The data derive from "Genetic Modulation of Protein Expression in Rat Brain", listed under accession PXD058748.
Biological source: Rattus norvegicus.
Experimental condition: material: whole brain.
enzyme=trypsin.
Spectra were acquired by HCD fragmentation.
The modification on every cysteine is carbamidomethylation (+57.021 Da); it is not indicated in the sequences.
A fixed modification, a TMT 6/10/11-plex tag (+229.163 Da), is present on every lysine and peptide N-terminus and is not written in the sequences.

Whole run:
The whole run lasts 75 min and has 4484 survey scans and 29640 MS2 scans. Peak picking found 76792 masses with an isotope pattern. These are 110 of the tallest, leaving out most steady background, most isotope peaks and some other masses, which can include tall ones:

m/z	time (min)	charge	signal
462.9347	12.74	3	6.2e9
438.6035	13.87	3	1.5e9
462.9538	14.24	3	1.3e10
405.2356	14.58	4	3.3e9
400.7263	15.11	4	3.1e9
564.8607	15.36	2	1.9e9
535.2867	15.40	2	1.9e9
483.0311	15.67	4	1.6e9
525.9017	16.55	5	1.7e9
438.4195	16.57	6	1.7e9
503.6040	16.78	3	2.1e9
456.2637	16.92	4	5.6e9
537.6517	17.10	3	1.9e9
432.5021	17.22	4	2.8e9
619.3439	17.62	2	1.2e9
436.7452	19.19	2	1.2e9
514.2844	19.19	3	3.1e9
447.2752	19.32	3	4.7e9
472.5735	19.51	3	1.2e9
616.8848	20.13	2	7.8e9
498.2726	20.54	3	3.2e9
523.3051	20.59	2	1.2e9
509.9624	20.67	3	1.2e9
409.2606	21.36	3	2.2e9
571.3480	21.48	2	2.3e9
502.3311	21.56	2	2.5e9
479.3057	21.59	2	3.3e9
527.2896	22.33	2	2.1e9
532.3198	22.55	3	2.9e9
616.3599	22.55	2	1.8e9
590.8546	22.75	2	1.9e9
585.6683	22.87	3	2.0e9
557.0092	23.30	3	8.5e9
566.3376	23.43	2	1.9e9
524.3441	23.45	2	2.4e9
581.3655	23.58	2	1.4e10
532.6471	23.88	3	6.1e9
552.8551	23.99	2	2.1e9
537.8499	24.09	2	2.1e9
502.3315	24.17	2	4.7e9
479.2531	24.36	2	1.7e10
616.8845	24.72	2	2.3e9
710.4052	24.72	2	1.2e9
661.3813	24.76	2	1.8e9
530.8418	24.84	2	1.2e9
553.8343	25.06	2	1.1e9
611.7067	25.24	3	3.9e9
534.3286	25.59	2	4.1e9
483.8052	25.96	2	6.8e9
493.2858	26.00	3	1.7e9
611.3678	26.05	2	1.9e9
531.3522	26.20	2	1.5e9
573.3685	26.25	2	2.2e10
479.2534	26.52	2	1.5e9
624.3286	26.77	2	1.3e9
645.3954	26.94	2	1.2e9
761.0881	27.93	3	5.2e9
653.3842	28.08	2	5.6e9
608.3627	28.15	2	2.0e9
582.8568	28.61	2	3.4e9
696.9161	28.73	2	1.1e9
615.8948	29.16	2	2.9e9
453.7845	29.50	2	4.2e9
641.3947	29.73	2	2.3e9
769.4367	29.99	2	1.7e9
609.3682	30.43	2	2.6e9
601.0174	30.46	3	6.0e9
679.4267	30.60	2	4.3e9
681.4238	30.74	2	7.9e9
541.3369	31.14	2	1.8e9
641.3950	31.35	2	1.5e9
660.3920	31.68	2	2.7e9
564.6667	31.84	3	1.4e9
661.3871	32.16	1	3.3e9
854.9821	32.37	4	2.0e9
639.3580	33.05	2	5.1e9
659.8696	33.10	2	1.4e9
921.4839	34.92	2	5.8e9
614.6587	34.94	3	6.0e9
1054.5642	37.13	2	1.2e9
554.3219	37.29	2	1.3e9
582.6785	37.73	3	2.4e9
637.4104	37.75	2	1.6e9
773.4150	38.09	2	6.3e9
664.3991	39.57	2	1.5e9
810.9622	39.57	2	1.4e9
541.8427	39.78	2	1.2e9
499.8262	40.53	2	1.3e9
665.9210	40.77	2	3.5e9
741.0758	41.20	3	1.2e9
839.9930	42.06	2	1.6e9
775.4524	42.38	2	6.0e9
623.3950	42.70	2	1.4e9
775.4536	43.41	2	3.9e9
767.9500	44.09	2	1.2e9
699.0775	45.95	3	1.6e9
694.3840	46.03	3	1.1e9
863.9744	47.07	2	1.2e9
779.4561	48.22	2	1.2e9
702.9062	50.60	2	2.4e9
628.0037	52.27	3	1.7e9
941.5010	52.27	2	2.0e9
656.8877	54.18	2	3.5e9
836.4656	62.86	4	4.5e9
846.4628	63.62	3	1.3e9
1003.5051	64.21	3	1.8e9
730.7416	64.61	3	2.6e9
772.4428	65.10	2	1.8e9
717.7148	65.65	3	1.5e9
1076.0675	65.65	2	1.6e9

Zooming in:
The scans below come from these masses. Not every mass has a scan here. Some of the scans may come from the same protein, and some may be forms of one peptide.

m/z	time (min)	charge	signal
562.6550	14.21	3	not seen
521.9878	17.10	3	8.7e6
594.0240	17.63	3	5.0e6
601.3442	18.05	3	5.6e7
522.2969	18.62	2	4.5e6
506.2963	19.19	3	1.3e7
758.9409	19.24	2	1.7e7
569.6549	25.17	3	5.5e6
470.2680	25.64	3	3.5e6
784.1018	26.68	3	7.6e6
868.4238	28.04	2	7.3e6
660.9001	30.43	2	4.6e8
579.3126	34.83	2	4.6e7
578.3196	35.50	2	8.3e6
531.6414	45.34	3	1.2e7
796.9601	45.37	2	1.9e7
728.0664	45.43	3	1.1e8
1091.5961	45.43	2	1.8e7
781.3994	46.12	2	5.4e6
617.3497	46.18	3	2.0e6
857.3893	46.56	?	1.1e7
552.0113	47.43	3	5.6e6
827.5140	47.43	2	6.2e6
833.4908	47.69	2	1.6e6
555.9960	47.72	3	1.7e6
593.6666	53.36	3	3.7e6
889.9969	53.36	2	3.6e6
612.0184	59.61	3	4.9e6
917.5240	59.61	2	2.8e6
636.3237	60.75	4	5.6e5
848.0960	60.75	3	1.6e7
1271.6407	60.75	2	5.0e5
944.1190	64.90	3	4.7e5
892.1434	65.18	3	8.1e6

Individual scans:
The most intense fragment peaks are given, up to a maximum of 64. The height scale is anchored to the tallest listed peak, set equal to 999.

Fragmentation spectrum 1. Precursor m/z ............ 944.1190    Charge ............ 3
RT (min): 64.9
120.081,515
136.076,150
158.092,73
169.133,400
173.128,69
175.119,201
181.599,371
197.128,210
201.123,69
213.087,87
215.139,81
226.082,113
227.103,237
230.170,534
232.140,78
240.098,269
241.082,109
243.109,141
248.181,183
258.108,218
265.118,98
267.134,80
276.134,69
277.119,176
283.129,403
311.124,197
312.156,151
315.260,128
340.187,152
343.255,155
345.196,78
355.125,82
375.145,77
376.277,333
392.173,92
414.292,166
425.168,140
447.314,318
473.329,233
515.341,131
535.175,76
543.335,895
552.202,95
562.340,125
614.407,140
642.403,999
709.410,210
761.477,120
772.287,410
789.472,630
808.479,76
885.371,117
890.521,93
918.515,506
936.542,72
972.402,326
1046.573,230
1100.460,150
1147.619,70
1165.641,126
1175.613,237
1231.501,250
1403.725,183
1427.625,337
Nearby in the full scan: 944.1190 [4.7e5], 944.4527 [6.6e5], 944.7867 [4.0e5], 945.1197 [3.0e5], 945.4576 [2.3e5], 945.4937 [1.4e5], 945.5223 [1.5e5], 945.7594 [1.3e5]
Leading candidate: LAEVFEQEIDPVMQSLGYCCGR, 99%
What each peak is: F immonium = 120.081, Y immonium = 136.076, y_1-NH3 = 158.092, PV-CO internal = 169.133, SL-CO internal = 173.128, y_1 = 175.119, PV internal = 197.128, SL internal = 201.123, DP internal = 213.087, tag ion = 230.170, y_2 = 232.140, EQ-H2O internal = 240.098, EQ internal = 258.108, FE internal = 277.119, DPV internal = 312.156, a_1 = 315.260, b_1 = 343.255, y_3-NH3 = 375.145, y_3 = 392.173, b_2 = 414.292, a_3 = 515.341, y_4-NH3 = 535.175, b_3 = 543.335, y_4 = 552.202, a_4 = 614.407, b_4 = 642.403, a_5 = 761.477, y_6 = 772.287, b_5 = 789.472, y_7 = 885.371, a_6 = 890.521, b_6 = 918.515, y_8 = 972.402, b_7 = 1046.573, y_9 = 1100.460, a_8 = 1147.619, b_8 = 1175.613, y_10 = 1231.501, b_10 = 1403.725, y_12 = 1427.625

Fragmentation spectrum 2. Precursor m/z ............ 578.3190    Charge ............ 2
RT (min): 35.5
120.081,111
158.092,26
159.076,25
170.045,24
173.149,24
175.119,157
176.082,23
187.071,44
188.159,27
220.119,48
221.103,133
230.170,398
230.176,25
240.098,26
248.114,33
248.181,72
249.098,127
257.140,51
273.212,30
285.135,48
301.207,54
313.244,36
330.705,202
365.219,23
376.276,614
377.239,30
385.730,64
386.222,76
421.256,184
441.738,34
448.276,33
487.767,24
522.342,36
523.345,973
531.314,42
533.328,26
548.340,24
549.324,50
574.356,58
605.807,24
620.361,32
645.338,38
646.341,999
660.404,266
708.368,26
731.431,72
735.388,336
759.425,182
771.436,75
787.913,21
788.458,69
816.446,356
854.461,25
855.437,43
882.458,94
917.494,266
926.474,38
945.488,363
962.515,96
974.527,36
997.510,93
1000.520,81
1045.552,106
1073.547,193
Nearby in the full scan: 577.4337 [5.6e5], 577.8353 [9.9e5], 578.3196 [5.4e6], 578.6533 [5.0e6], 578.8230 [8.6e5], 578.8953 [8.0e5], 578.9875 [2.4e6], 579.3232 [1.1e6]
Leading candidate: AFTADFVR, 99%
What each peak is: F immonium = 120.081, y_1-NH3 = 158.092, y_1 = 175.119, tag ion = 230.170, a_1 = 273.212, b_1 = 301.207, y_3 = 421.256, b_2 = 448.276, b_3-H2O = 531.314, b_3 = 549.324, b_4 = 620.361, y_6 = 708.368, b_5 = 735.388, a_6 = 854.461, y_7 = 855.437, b_6 = 882.458

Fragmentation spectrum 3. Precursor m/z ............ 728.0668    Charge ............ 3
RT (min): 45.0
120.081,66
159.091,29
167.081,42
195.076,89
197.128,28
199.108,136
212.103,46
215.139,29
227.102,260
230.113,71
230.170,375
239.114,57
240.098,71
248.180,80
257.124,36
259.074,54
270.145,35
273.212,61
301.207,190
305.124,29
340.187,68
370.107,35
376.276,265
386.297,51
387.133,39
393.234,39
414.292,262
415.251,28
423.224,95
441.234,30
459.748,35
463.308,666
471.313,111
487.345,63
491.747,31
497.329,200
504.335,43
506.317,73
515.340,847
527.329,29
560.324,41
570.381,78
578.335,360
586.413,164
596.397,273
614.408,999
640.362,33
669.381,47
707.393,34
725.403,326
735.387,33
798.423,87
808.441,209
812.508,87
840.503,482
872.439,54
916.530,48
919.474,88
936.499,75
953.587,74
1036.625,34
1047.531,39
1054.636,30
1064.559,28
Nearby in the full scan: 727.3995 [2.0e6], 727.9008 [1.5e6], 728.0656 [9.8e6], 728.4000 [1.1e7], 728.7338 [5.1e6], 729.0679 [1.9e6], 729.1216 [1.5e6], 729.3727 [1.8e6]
Leading candidate: ALTVPELTQQM(+15.99)FDSK, 99%
What each peak is: F immonium = 120.081, VP internal = 197.128, PE-CO internal = 199.108, TQ-H2O internal = 212.103, LT internal = 215.139, PE internal = 227.102, TQ internal = 230.113, tag ion = 230.170, QQ internal = 257.124, a_1 = 273.212, b_1 = 301.207, PEL internal = 340.187, y_1 = 376.276, a_2 = 386.297, b_2 = 414.292, PELT internal = 441.234, y_2 = 463.308, a_3 = 487.345, y_6-H2O^2 = 491.747, b_3-H2O = 497.329, b_3 = 515.340, y_3-H2O = 560.324, y_3 = 578.335, a_4 = 586.413, b_4-H2O = 596.397, b_4 = 614.408, y_4-H2O = 707.393, y_4 = 725.403, y_5-CH4SO = 808.441, a_6 = 812.508, b_6 = 840.503, y_5 = 872.439, y_6-CH4SO = 936.499, b_7 = 953.587, b_8-H2O = 1036.625, b_8 = 1054.636, y_7-CH4SO = 1064.559

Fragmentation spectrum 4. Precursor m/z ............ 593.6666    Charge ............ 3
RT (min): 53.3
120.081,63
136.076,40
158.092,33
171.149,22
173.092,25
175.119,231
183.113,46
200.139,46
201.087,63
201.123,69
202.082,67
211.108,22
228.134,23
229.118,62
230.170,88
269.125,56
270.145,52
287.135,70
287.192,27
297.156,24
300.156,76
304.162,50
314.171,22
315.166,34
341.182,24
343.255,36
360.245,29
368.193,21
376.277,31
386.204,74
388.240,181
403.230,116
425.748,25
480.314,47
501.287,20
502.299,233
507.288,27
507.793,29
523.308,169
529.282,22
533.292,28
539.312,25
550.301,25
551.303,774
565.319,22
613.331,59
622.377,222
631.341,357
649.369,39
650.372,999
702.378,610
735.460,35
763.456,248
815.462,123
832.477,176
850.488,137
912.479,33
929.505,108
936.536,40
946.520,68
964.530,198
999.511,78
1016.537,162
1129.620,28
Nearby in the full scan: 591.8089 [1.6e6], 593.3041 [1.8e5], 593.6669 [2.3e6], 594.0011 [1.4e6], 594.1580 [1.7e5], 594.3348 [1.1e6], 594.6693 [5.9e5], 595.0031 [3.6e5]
Leading candidate: GTYVLSNLAEVVER, 99%
What each peak is: Y immonium = 136.076, y_1-NH3 = 158.092, AE-CO internal = 173.092, y_1 = 175.119, LS-H2O internal = 183.113, NL-CO internal = 200.139, AE internal = 201.087, LS internal = 201.123, SN internal = 202.082, EV-H2O internal = 211.108, NL internal = 228.134, EV internal = 229.118, tag ion = 230.170, y_2-NH3 = 287.135, b_1 = 287.192, LSN-H2O internal = 297.156, AEV internal = 300.156, y_2 = 304.162, LAE internal = 314.171, LSN internal = 315.166, a_2 = 360.245, y_3-NH3 = 386.204, b_2 = 388.240, y_3 = 403.230, y_4 = 502.299, a_3 = 523.308, b_3-H2O = 533.292, b_3 = 551.303, y_10^2 = 565.319, y_5-H2O = 613.331, a_4 = 622.377, y_5 = 631.341, b_4 = 650.372, y_6 = 702.378, a_5 = 735.460, b_5 = 763.456, y_7 = 815.462, b_6-H2O = 832.477, b_6 = 850.488, y_8-NH3 = 912.479, y_8 = 929.505, a_7 = 936.536, b_7-H2O = 946.520, b_7 = 964.530, y_9-NH3 = 999.511, y_9 = 1016.537, y_10 = 1129.620

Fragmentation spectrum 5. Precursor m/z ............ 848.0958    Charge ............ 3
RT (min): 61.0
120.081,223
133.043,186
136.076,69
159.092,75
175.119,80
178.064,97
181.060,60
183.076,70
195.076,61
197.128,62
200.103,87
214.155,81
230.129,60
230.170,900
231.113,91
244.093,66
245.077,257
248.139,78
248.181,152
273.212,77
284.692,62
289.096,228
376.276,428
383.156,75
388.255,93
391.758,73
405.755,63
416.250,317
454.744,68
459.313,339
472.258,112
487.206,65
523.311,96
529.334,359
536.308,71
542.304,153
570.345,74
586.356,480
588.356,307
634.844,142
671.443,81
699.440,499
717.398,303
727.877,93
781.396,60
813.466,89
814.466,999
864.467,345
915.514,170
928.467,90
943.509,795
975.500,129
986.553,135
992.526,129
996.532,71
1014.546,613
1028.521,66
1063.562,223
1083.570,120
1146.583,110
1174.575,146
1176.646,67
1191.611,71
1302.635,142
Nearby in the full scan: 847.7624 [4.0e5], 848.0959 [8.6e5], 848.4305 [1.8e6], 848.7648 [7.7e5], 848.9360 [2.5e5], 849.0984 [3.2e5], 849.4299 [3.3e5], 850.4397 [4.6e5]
Leading candidate: WLGLDEACQLAQFEEM(+15.99)K, 99%
What each peak is: F immonium = 120.081, C(cam) immonium = 133.043, W immonium = 159.092, AQ internal = 200.103, tag ion = 230.170, DE internal = 245.077, CQ internal = 289.096, y_1 = 376.276, a_1 = 388.255, b_1 = 416.250, y_2-CH4SO = 459.313, y_2 = 523.311, b_2 = 529.334, b_3 = 586.356, y_3-CH4SO = 588.356, a_4 = 671.443, b_4 = 699.440, y_4-CH4SO = 717.398, y_4 = 781.396, b_5 = 814.466, y_5-CH4SO = 864.467, a_6 = 915.514, y_5 = 928.467, b_6 = 943.509, a_7 = 986.553, y_6-CH4SO = 992.526, b_7-H2O = 996.532, b_7 = 1014.546, y_7-CH4SO = 1063.562, a_8 = 1146.583, b_8 = 1174.575, y_8-CH4SO = 1176.646, b_9 = 1302.635

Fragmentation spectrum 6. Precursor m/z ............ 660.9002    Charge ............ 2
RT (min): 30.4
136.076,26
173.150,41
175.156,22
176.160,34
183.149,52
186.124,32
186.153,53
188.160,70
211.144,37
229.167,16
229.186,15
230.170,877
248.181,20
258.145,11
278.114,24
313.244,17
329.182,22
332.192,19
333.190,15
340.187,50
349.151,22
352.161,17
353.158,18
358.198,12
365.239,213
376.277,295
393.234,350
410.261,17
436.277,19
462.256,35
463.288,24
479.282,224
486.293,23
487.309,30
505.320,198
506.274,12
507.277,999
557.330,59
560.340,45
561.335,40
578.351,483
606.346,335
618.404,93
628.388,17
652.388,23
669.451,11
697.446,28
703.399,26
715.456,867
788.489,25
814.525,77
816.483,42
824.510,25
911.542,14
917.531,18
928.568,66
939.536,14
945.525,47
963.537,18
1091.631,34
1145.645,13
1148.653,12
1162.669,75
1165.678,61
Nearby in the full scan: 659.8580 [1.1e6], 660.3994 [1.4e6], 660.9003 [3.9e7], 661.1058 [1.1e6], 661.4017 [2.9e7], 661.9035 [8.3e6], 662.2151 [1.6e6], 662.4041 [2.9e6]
Leading candidate: YNVPLEK, 99%
What each peak is: Y immonium = 136.076, PL-CO internal = 183.149, PL internal = 211.144, tag ion = 230.170, PLE internal = 340.187, a_1 = 365.239, y_1 = 376.277, b_1 = 393.234, a_2 = 479.282, y_2-H2O = 487.309, y_2 = 505.320, b_2 = 507.277, a_3 = 578.351, b_3 = 606.346, y_3 = 618.404, p-NH3^2 = 652.388, y_4-H2O = 697.446, b_4 = 703.399, y_4 = 715.456, a_5 = 788.489, y_5 = 814.525, b_5 = 816.483, y_6-NH3 = 911.542, a_6 = 917.531, y_6 = 928.568, b_6 = 945.525

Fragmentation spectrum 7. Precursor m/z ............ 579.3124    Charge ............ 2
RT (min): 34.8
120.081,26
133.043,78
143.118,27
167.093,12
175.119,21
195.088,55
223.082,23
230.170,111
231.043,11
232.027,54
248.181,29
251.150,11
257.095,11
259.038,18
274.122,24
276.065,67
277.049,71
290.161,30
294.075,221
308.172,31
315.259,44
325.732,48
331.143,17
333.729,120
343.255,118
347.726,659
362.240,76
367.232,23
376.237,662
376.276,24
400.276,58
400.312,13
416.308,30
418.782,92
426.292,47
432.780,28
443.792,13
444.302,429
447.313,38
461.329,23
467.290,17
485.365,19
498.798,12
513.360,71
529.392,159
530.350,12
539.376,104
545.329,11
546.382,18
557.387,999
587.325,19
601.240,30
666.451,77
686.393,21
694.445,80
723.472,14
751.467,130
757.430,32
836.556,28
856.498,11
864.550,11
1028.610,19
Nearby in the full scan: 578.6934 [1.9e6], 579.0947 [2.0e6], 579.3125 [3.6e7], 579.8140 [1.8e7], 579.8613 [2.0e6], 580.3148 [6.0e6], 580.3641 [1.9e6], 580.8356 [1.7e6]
Leading candidate: LTLHGLCD, 99%
What each peak is: C(cam) immonium = 133.043, HG-CO internal = 167.093, HG internal = 195.088, tag ion = 230.170, LH internal = 251.150, LC internal = 274.122, y_2-H2O = 276.065, y_2 = 294.075, LHG internal = 308.172, a_1 = 315.259, GLC internal = 331.143, b_1 = 343.255, b_4^2 = 347.726, b_5-H2O^2 = 367.232, b_5^2 = 376.237, a_2 = 416.308, b_2-H2O = 426.292, b_6^2 = 432.780, b_2 = 444.302, a_3 = 529.392, b_3-H2O = 539.376, b_3 = 557.387, y_5 = 601.240, a_4 = 666.451, b_4 = 694.445, a_5 = 723.472, b_5 = 751.467, a_6 = 836.556, b_6 = 864.550

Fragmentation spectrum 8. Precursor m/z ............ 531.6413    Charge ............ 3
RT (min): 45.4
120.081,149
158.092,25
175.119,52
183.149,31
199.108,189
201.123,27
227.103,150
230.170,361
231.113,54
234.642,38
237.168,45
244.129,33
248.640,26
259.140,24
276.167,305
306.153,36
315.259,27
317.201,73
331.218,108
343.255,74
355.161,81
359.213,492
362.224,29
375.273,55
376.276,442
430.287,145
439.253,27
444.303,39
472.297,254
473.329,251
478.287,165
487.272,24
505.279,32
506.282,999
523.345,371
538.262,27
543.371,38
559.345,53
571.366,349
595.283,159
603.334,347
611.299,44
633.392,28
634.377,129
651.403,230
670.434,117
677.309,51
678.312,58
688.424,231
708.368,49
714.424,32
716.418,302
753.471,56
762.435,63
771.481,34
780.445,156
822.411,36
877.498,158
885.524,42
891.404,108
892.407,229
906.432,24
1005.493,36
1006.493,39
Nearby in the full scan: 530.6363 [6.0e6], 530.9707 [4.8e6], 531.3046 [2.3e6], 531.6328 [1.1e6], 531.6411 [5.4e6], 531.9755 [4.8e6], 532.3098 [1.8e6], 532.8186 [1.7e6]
Leading candidate: EFPIPEQFK, 99%
What each peak is: F immonium = 120.081, PE-CO internal = 199.108, PE internal = 227.103, tag ion = 230.170, a_1 = 331.218, PEQ internal = 355.161, b_1 = 359.213, y_1 = 376.276, y_5^2 = 439.253, a_2 = 478.287, b_2 = 506.282, y_2 = 523.345, b_3 = 603.334, y_3-H2O = 633.392, y_3-NH3 = 634.377, y_3 = 651.403, a_4 = 688.424, b_4 = 716.418, y_4-H2O = 762.435, y_4 = 780.445, y_5 = 877.498

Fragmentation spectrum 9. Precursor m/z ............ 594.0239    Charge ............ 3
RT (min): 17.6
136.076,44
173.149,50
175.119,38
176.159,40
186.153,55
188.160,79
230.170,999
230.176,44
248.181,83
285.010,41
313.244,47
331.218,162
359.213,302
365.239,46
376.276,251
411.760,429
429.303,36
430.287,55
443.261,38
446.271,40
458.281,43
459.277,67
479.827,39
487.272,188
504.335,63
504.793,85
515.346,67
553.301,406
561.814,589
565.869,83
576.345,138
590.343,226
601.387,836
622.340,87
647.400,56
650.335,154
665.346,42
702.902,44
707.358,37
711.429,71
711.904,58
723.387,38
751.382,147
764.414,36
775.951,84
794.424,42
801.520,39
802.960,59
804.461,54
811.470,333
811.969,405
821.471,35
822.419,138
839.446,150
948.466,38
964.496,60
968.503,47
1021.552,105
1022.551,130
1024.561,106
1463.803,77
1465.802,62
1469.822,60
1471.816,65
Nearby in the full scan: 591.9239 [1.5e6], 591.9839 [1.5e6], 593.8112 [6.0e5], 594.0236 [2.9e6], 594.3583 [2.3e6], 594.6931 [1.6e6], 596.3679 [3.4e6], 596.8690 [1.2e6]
Leading candidate: EQYTAKPQK, 99%
What each peak is: Y immonium = 136.076, tag ion = 230.170, a_1 = 331.218, b_1 = 359.213, y_1 = 376.276, a_2 = 459.277, y_4^2 = 479.827, b_2 = 487.272, y_2 = 504.335, y_5^2 = 515.346, y_6^2 = 565.869, b_6^2 = 590.343, y_3 = 601.387, a_3 = 622.340, y_7^2 = 647.400, b_3 = 650.335, b_8^2 = 702.902, y_8^2 = 711.429, a_4 = 723.387, b_4 = 751.382, a_5 = 794.424, b_5 = 822.419

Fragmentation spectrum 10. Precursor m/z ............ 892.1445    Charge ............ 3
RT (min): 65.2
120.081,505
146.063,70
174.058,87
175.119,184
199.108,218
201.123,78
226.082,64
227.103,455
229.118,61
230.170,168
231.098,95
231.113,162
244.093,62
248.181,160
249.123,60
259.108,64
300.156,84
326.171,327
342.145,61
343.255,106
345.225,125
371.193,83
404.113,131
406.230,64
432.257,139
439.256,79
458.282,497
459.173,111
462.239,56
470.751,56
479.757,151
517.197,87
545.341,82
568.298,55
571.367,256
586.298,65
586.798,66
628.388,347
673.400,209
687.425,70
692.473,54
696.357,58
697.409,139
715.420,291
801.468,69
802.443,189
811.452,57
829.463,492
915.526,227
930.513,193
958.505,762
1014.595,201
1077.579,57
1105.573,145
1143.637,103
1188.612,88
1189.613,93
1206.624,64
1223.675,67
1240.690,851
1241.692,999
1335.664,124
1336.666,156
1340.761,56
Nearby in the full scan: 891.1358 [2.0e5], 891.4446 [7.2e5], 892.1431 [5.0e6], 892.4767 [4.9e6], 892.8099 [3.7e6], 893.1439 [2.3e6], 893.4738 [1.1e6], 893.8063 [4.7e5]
Leading candidate: LDLGSNEFTEVPEVLEQLSGLR, 99%
What each peak is: F immonium = 120.081, y_1 = 175.119, PE-CO internal = 199.108, LS internal = 201.123, NE-H2O internal = 226.082, PE internal = 227.103, DL internal = 229.118, tag ion = 230.170, TE internal = 231.098, FT-H2O internal = 231.113, NE internal = 244.093, FT internal = 249.123, EVP internal = 326.171, b_1 = 343.255, y_3 = 345.225, LEQ internal = 371.193, y_4 = 432.257, PEVL internal = 439.256, b_2 = 458.282, y_5 = 545.341, PEVLE internal = 568.298, b_3 = 571.367, b_4 = 628.388, y_6 = 673.400, a_5 = 687.425, PEVLEQ internal = 696.357, b_5-H2O = 697.409, b_5 = 715.420, a_6 = 801.468, y_7 = 802.443, b_6-H2O = 811.452, b_6 = 829.463, y_8 = 915.526, a_7 = 930.513, b_7 = 958.505, y_9 = 1014.595, a_8 = 1077.579, b_8 = 1105.573, y_10 = 1143.637, b_9-H2O = 1188.612, b_9-H2O isotope = 1189.613, b_9 = 1206.624, y_11-NH3 = 1223.675, y_11 = 1240.690, y_11 isotope = 1241.692, b_10 = 1335.664, b_10 isotope = 1336.666

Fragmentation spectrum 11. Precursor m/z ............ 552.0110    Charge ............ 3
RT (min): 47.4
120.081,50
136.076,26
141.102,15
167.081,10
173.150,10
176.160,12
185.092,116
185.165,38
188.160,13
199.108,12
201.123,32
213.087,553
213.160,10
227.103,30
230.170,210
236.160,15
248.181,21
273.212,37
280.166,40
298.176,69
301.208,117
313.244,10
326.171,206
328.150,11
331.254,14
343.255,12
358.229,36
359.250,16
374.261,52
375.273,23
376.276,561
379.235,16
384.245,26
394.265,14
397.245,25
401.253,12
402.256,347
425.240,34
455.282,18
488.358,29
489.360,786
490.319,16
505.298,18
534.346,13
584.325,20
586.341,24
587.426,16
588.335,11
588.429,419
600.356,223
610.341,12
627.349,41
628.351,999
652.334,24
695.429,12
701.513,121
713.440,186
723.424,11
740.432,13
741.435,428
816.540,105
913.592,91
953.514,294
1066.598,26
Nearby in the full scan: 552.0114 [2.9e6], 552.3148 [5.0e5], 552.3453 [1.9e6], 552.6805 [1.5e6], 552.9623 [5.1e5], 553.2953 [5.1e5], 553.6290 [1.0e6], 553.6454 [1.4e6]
Leading candidate: ATPEIPDIVLK, 99%
What each peak is: PD-CO internal = 185.092, IV-CO internal = 185.165, TP internal = 199.108, PD internal = 213.087, IV internal = 213.160, PE internal = 227.103, tag ion = 230.170, a_1 = 273.212, b_1 = 301.208, IPD internal = 326.171, TPE internal = 328.150, y_1-NH3 = 359.250, a_2 = 374.261, y_1 = 376.276, b_2-H2O = 384.245, b_2 = 402.256, PDIV internal = 425.240, y_2 = 489.360, y_3 = 588.429, a_4 = 600.356, b_4-H2O = 610.341, b_4 = 628.351, y_4 = 701.513, a_5 = 713.440, b_5-H2O = 723.424, b_5 = 741.435, y_5 = 816.540, y_6 = 913.592, b_7 = 953.514, b_8 = 1066.598

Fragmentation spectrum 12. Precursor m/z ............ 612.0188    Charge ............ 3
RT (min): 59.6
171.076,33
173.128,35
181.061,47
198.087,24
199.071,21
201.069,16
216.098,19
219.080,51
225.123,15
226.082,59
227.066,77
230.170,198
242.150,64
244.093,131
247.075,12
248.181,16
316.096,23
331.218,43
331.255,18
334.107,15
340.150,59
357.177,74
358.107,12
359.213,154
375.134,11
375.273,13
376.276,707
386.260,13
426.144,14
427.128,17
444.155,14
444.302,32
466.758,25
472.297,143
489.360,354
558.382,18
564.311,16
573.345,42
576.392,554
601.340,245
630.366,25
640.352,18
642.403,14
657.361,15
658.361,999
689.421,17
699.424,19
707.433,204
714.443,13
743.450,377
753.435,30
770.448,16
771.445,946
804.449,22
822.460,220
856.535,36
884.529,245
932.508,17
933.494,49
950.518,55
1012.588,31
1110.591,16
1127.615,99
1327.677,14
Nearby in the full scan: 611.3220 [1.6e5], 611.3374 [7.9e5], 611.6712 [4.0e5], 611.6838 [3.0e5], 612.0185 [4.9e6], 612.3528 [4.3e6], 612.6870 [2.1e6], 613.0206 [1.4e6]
Leading candidate: ELEGLLQDMSIK, 99%
What each peak is: MS-H2O internal = 201.069, QD-CO internal = 216.098, MS internal = 219.080, tag ion = 230.170, LQ internal = 242.150, QD internal = 244.093, DM internal = 247.075, DMS-H2O internal = 316.096, a_1 = 331.218, DMS internal = 334.107, LQD internal = 357.177, b_1 = 359.213, QDM internal = 375.134, y_1 = 376.276, a_2 = 444.302, y_6-H2O^2 = 466.758, b_2 = 472.297, y_2 = 489.360, y_3-H2O = 558.382, a_3 = 573.345, y_3 = 576.392, b_3 = 601.340, a_4 = 630.366, b_4-H2O = 640.352, b_4 = 658.361, y_4-H2O = 689.421, y_4 = 707.433, a_5 = 743.450, b_5-H2O = 753.435, b_5 = 771.445, y_5-H2O = 804.449, y_5 = 822.460, a_6 = 856.535, b_6 = 884.529, y_6-H2O = 932.508, y_6-NH3 = 933.494, y_6 = 950.518, b_7 = 1012.588, b_8-NH3 = 1110.591, b_8 = 1127.615, b_10-H2O = 1327.677

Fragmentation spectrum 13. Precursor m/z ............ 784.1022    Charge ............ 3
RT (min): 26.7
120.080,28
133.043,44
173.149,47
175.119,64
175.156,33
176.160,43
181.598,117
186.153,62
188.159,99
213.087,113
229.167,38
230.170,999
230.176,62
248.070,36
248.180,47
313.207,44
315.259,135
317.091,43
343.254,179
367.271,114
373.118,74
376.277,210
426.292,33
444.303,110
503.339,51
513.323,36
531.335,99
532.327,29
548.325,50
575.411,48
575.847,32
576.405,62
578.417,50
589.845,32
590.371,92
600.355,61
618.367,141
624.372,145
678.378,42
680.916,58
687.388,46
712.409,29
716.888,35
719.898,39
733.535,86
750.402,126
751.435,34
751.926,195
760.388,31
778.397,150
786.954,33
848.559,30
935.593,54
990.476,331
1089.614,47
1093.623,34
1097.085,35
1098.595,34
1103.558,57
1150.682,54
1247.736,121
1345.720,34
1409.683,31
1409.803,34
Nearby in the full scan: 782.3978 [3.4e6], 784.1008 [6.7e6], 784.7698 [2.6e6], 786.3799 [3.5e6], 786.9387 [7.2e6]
Leading candidate: LTSSCPDLPSQSDKK, 99%
What each peak is: C(cam) immonium = 133.043, PD internal = 213.087, tag ion = 230.170, SC internal = 248.070, a_1 = 315.259, b_1 = 343.254, y_2^2 = 367.271, CPD internal = 373.118, y_1 = 376.277, b_2-H2O = 426.292, b_2 = 444.303, a_3 = 503.339, b_3-H2O = 513.323, b_3 = 531.335, y_5^2 = 532.327, y_6^2 = 575.847, a_4 = 590.371, b_4-H2O = 600.355, b_4 = 618.367, y_7^2 = 624.372, y_8^2 = 680.916, y_2 = 733.535, a_5 = 750.402, b_5-H2O = 760.388, b_5 = 778.397, y_10^2 = 786.954, y_3 = 848.559, y_4 = 935.593, b_7 = 990.476, b_8 = 1103.558, y_6 = 1150.682, y_7 = 1247.736

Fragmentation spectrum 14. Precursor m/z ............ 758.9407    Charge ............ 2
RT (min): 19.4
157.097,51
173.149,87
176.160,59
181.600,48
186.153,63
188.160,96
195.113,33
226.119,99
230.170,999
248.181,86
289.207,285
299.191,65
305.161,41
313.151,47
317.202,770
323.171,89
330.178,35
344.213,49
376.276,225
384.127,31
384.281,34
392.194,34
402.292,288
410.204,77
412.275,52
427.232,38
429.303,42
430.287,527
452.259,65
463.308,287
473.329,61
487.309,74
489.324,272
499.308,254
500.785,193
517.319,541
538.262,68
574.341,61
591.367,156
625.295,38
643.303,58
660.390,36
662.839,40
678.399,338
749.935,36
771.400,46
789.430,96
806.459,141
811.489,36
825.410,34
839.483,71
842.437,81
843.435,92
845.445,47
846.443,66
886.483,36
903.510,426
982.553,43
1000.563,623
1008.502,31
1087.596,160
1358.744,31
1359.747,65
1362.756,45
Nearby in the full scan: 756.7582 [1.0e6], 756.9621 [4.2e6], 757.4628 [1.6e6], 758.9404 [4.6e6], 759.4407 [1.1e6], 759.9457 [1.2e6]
Leading candidate: SLSPPQSQSK, 99%
What each peak is: PP internal = 195.113, PQ internal = 226.119, tag ion = 230.170, a_1 = 289.207, PQS internal = 313.151, b_1 = 317.202, PPQ internal = 323.171, y_1 = 376.276, a_2 = 402.292, SPPQ internal = 410.204, b_2-H2O = 412.275, b_2 = 430.287, y_6^2 = 452.259, y_2 = 463.308, a_3 = 489.324, b_3-H2O = 499.308, y_7^2 = 500.785, b_3 = 517.319, PPQSQ internal = 538.262, y_3-NH3 = 574.341, y_3 = 591.367, PPQSQS internal = 625.295, y_4-H2O = 660.390, y_4 = 678.399, p-H2O^2 = 749.935, y_5-NH3 = 789.430, y_5 = 806.459, a_6 = 811.489, b_6 = 839.483, y_6-NH3 = 886.483, y_6 = 903.510, y_7-H2O = 982.553, y_7 = 1000.563, y_8 = 1087.596

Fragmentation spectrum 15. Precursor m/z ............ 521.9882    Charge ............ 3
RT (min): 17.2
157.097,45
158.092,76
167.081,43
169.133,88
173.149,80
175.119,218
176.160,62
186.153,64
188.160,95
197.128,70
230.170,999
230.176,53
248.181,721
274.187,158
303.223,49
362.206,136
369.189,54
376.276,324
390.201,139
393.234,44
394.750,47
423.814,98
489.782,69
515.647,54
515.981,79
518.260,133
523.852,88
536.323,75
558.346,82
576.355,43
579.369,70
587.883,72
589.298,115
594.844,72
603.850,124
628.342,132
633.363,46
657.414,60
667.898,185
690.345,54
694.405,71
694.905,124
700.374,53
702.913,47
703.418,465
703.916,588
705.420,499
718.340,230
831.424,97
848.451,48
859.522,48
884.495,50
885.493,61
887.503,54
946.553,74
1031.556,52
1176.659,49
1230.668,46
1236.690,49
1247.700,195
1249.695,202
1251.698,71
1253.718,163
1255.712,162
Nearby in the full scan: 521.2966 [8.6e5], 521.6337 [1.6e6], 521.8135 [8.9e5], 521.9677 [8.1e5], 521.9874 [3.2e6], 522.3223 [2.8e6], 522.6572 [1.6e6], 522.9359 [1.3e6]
Leading candidate: CQAELKK, 99%
What each peak is: tag ion = 230.170, a_1 = 362.206, y_1 = 376.276, b_1 = 390.201, y_3^2 = 423.814, p-H2O^3 = 515.981, b_2 = 518.260, y_5^2 = 523.852, y_6-NH3^2 = 579.369, y_6^2 = 587.883, b_3 = 589.298, b_6^2 = 594.844, a_4 = 690.345, b_4 = 718.340, b_5 = 831.424

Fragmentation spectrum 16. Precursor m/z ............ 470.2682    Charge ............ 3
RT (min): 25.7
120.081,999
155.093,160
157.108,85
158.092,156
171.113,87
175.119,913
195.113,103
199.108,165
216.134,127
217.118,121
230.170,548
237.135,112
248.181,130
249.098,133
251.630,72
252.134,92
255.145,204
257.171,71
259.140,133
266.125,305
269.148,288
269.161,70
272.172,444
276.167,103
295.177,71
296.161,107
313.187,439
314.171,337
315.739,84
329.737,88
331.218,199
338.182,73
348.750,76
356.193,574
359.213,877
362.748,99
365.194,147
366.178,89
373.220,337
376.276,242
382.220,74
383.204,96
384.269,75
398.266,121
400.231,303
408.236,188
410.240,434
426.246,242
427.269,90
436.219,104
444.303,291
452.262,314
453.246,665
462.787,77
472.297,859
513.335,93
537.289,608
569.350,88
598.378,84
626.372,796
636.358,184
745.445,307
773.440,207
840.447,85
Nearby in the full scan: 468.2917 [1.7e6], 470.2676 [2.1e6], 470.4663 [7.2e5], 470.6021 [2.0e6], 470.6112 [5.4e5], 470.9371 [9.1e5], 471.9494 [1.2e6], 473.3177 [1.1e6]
Leading candidate: EIPGFVHQPR, 99%
What each peak is: F immonium = 120.081, y_1-H2O = 157.108, y_1-NH3 = 158.092, y_1 = 175.119, tag ion = 230.170, VH internal = 237.135, y_2-NH3 = 255.145, HQ internal = 266.125, y_4^2 = 269.148, y_2 = 272.172, a_1 = 331.218, b_1 = 359.213, VHQ internal = 365.194, y_3-H2O = 382.220, y_3-NH3 = 383.204, y_3 = 400.231, a_2 = 444.303, b_2 = 472.297, y_4 = 537.289, b_3 = 569.350, a_4 = 598.378, b_4 = 626.372, y_5 = 636.358, a_5 = 745.445, b_5 = 773.440, y_7 = 840.447

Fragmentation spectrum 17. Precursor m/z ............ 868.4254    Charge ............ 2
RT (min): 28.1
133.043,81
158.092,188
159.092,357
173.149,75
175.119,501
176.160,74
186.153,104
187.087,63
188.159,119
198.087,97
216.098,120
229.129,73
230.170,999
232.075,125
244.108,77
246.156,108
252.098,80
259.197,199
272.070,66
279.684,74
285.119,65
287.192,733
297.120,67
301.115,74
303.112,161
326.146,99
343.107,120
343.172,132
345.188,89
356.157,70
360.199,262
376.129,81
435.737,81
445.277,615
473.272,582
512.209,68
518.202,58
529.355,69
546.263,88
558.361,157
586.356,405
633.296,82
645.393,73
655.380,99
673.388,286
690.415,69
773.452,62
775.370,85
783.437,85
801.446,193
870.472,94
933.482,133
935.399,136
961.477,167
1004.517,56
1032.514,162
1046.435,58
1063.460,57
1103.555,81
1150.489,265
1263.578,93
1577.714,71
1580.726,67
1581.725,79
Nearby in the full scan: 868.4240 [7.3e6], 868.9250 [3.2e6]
Leading candidate: GWLSQCAASGENAR, 99%
What each peak is: C(cam) immonium = 133.043, y_1-NH3 = 158.092, W immonium = 159.092, y_1 = 175.119, SQ-H2O internal = 198.087, SQ internal = 216.098, y_2-NH3 = 229.129, tag ion = 230.170, CA internal = 232.075, y_2 = 246.156, a_1 = 259.197, b_1 = 287.192, GEN internal = 301.115, CAA internal = 303.112, y_3-NH3 = 343.172, y_3 = 360.199, SQC internal = 376.129, a_2 = 445.277, b_2 = 473.272, y_5 = 546.263, a_3 = 558.361, b_3 = 586.356, y_6 = 633.296, a_4 = 645.393, b_4-H2O = 655.380, b_4 = 673.388, a_5 = 773.452, y_8 = 775.370, b_5-H2O = 783.437, b_5 = 801.446, a_6 = 933.482, y_9 = 935.399, b_6 = 961.477, a_7 = 1004.517, b_7 = 1032.514, y_10-NH3 = 1046.435, y_10 = 1063.460, b_8 = 1103.555, y_11 = 1150.489, y_12 = 1263.578

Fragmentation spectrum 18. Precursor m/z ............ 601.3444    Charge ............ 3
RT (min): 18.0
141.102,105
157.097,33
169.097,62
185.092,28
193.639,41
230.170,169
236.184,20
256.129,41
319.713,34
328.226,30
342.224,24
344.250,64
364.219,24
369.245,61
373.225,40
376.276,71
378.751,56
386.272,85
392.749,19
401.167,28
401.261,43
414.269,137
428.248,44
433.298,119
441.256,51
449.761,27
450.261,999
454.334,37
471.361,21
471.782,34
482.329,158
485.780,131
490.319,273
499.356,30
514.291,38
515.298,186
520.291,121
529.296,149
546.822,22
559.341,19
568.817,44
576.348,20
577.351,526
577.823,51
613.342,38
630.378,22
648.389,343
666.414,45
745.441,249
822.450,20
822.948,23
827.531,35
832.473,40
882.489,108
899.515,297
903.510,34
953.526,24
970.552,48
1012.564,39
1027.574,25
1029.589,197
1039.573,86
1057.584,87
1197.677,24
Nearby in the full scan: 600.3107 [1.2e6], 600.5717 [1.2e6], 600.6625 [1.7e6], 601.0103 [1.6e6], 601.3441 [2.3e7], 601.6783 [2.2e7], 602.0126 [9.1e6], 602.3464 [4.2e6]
Leading candidate: RLPSTDASPASGGK, 99%
What each peak is: PA-CO internal = 141.102, PS-CO internal = 157.097, PA internal = 169.097, PS internal = 185.092, b_1^2 = 193.639, tag ion = 230.170, ASP internal = 256.129, b_4^2 = 342.224, y_6-H2O^2 = 364.219, y_6^2 = 373.225, y_1 = 376.276, b_1 = 386.272, b_5^2 = 392.749, PSTD internal = 401.167, y_2 = 433.298, b_6-H2O^2 = 441.256, b_6^2 = 450.261, a_2 = 471.361, b_2-NH3 = 482.329, b_7^2 = 485.780, y_3 = 490.319, b_2 = 499.356, b_8-H2O^2 = 520.291, b_8^2 = 529.296, y_4-H2O = 559.341, b_9-H2O^2 = 568.817, y_4 = 577.351, b_9^2 = 577.823, b_10^2 = 613.342, y_5-H2O = 630.378, y_5 = 648.389, b_4-NH3 = 666.414, y_6 = 745.441, y_7 = 832.473, b_6-NH3 = 882.489, b_6 = 899.515, y_8 = 903.510, b_7-NH3 = 953.526, b_7 = 970.552, a_8 = 1029.589, b_8-H2O = 1039.573, b_8 = 1057.584

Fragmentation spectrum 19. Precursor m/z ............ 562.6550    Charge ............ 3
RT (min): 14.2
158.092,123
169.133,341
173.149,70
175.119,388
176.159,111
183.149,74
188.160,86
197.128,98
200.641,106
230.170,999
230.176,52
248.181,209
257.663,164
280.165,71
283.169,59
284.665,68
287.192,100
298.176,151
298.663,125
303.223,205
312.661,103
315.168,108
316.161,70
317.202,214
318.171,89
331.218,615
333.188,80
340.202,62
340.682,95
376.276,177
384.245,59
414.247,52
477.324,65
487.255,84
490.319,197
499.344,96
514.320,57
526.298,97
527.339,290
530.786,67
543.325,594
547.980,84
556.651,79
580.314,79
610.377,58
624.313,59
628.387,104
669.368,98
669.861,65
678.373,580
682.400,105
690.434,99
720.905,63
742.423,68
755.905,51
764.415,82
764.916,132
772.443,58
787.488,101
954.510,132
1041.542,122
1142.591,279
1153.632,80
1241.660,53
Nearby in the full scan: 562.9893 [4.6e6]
Leading candidate: TPVTSGSQRPLSAR, 99%
What each peak is: y_1-NH3 = 158.092, PV-CO internal = 169.133, y_1 = 175.119, PV internal = 197.128, tag ion = 230.170, PVT-H2O internal = 280.165, PVT internal = 298.176, a_1 = 303.223, y_3-NH3 = 316.161, b_1 = 331.218, y_3 = 333.188, y_7^2 = 414.247, a_3 = 499.344, y_5-NH3 = 526.298, b_3 = 527.339, y_5 = 543.325, p-H2O^3 = 556.651, y_11^2 = 580.314, b_4-H2O = 610.377, b_4 = 628.387, y_13-H2O^2 = 669.368, y_13-NH3^2 = 669.861, y_13^2 = 678.373, y_6-NH3 = 682.400, b_12^2 = 720.905, b_6 = 772.443, y_9-NH3 = 954.510, y_10-NH3 = 1041.542, y_11-NH3 = 1142.591, y_12-NH3 = 1241.660

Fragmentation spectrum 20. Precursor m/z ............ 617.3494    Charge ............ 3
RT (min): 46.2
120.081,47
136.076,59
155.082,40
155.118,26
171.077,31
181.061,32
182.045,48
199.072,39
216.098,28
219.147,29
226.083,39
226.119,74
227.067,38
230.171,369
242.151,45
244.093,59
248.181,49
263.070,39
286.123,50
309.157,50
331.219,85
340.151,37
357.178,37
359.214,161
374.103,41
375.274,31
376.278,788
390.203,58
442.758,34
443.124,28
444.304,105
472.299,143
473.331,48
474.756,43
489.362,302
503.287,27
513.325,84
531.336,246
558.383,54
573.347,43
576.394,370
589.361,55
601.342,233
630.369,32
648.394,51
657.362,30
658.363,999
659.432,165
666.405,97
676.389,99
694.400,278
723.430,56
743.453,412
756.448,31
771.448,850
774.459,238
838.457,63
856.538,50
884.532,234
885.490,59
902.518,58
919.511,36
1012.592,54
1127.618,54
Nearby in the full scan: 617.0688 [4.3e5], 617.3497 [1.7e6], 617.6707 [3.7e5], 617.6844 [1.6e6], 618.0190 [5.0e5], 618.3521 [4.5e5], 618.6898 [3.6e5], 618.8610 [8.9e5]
Relative to scan 12, the neutral mass is about 15.99 Da heavier. Shared peaks include that scan's b_4, b_5, b_6, b_7, b_8, y_1, y_2 and y_3. Shifted by that mass: that scan's y_4 to 723.430, y_5 to 838.457.
Leading candidate: ELEGLLQDM(+15.99)SIK, 99%
What each peak is: QD-CO internal = 216.098, tag ion = 230.171, LQ internal = 242.151, QD internal = 244.093, DM(+15.99) internal = 263.070, a_1 = 331.219, LQD internal = 357.178, b_1 = 359.214, y_1 = 376.278, a_2 = 444.304, b_2 = 472.299, y_6-H2O^2 = 474.756, y_2 = 489.362, y_3-H2O = 558.383, a_3 = 573.347, y_3 = 576.394, b_3 = 601.342, a_4 = 630.369, b_4 = 658.363, y_4-CH4SO = 659.432, y_4 = 723.430, a_5 = 743.453, b_5 = 771.448, y_5-CH4SO = 774.459, y_5 = 838.457, a_6 = 856.538, b_6 = 884.532, y_6-CH4SO = 902.518, b_7 = 1012.592, b_8 = 1127.618

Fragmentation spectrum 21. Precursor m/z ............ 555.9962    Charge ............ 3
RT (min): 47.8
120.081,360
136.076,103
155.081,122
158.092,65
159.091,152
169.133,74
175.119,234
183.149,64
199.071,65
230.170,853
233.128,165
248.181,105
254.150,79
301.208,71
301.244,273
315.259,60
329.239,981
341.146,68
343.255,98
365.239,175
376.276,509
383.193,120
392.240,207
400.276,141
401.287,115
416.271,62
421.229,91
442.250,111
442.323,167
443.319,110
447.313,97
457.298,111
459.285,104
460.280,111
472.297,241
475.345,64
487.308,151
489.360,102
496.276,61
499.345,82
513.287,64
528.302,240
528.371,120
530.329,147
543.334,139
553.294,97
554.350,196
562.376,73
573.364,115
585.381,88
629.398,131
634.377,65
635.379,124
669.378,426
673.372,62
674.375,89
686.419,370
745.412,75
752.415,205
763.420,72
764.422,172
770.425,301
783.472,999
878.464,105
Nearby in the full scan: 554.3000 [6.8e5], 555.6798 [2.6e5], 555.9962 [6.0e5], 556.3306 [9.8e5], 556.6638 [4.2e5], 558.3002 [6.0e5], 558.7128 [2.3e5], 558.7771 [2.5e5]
Leading candidate: VPQDTLPGVELLR, 99%
What each peak is: PG internal = 155.081, y_1-NH3 = 158.092, y_1 = 175.119, tag ion = 230.170, PGV internal = 254.150, a_1 = 301.244, b_1 = 329.239, PQD internal = 341.146, PGVE internal = 383.193, y_7^2 = 392.240, y_3 = 401.287, PGVEL internal = 496.276, y_4 = 530.329, b_3 = 554.350, y_5 = 629.398, b_4 = 669.378, y_6 = 686.419, b_5-H2O = 752.415, b_5 = 770.425, y_7 = 783.472

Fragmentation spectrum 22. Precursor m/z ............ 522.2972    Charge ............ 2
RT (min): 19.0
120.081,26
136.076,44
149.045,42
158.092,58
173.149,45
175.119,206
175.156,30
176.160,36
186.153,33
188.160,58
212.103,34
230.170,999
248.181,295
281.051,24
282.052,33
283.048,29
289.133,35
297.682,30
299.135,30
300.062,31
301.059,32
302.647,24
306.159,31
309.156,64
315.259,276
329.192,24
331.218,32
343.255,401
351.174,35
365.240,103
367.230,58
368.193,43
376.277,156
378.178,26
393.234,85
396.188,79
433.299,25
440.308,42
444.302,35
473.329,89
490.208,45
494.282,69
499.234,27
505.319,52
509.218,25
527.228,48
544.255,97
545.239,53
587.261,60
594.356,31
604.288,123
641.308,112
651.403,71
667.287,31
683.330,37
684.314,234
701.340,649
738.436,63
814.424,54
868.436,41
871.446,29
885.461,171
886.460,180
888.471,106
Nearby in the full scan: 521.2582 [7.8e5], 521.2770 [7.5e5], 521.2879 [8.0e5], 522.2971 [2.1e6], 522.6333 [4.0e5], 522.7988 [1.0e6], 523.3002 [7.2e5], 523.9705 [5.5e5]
Leading candidate: LPPNSMR, 99%
What each peak is: y_1-NH3 = 158.092, y_1 = 175.119, tag ion = 230.170, y_2-NH3 = 289.133, PNS internal = 299.135, y_5^2 = 302.647, y_2 = 306.159, PPN internal = 309.156, a_1 = 315.259, b_1 = 343.255, y_6^2 = 351.174, PPNS internal = 396.188, b_2 = 440.308, y_4-NH3 = 490.208, PPNSM internal = 527.228, y_5-NH3 = 587.261, y_5 = 604.288, b_4 = 651.403, y_6-H2O = 683.330, y_6-NH3 = 684.314, y_6 = 701.340, b_5 = 738.436

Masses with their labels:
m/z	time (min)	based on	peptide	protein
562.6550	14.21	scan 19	TPVTSGSQRPLSAR	Erbin
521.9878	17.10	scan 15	CQAELKK	Baiap2
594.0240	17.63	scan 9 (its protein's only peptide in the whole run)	EQYTAKPQK	Sorcs1 (rests on one peptide)
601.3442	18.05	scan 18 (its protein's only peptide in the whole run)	RLPSTDASPASGGK	Rab22a (rests on one peptide)
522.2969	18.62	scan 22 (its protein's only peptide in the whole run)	LPPNSMR	Eci2 (rests on one peptide)
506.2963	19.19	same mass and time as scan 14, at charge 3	SLSPPQSQSK	Baiap2
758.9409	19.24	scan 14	SLSPPQSQSK	Baiap2
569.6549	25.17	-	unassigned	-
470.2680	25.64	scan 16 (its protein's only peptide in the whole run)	EIPGFVHQPR	C13h1orf21 (rests on one peptide)
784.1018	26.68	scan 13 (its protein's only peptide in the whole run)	LTSSCPDLPSQSDKK	Stx17 (rests on one peptide)
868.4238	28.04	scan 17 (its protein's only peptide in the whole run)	GWLSQCAASGENAR	Akap1 (rests on one peptide)
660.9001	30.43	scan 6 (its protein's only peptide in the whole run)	YNVPLEK	A1i3 (rests on one peptide)
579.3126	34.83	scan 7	LTLHGLCD	Tpm3
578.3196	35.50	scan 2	AFTADFVR	Smg1
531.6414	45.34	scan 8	EFPIPEQFK	Cap2
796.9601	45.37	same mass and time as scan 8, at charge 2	EFPIPEQFK	Cap2
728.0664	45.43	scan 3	ALTVPELTQQM(+15.99)FDSK	Tubb2a (or a close relative)
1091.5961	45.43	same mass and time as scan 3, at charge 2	ALTVPELTQQM(+15.99)FDSK	Tubb2a (or a close relative)
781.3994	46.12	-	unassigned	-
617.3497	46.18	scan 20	ELEGLLQDM(+15.99)SIK	Mia3
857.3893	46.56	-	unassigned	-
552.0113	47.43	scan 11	ATPEIPDIVLK	Mia3
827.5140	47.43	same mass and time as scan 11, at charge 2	ATPEIPDIVLK	Mia3
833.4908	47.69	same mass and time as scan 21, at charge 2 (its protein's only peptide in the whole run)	VPQDTLPGVELLR	Fat2 (rests on one peptide)
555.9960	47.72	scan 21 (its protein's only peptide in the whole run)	VPQDTLPGVELLR	Fat2 (rests on one peptide)
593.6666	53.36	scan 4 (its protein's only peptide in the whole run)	GTYVLSNLAEVVER	Fbxo22 (rests on one peptide)
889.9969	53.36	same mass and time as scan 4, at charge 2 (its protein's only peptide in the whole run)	GTYVLSNLAEVVER	Fbxo22 (rests on one peptide)
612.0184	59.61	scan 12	ELEGLLQDMSIK	Mia3
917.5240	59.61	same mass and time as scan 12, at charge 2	ELEGLLQDMSIK	Mia3
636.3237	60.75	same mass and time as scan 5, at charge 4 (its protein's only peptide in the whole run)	WLGLDEACQLAQFEEM(+15.99)K	Nudt2 (rests on one peptide)
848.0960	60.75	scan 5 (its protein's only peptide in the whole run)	WLGLDEACQLAQFEEM(+15.99)K	Nudt2 (rests on one peptide)
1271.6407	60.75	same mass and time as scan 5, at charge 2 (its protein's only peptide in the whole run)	WLGLDEACQLAQFEEM(+15.99)K	Nudt2 (rests on one peptide)
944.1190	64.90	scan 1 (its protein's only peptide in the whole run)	LAEVFEQEIDPVMQSLGYCCGR	Crebbp (rests on one peptide)
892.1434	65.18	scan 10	LDLGSNEFTEVPEVLEQLSGLR	Erbin

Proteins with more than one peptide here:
- Scans 10 and 19: 2 peptides of Erbin (Erbin, A0A8I6AE43). These scans cover residues 189-210 and 1110-1123 of its 1451 residues.
- Scans 11, 12 and 20: 2 peptides of MIA SH3 domain ER export factor 3 (Mia3, A0ABK0LMS4). These scans cover residues 894-904 and 935-946 of its 1968 residues.
- Scans 14 and 15: 2 peptides of BAR/IMD domain-containing adapter protein 2 (Baiap2, Q6GMN2). These scans cover residues 137-143 and 324-333 of its 535 residues.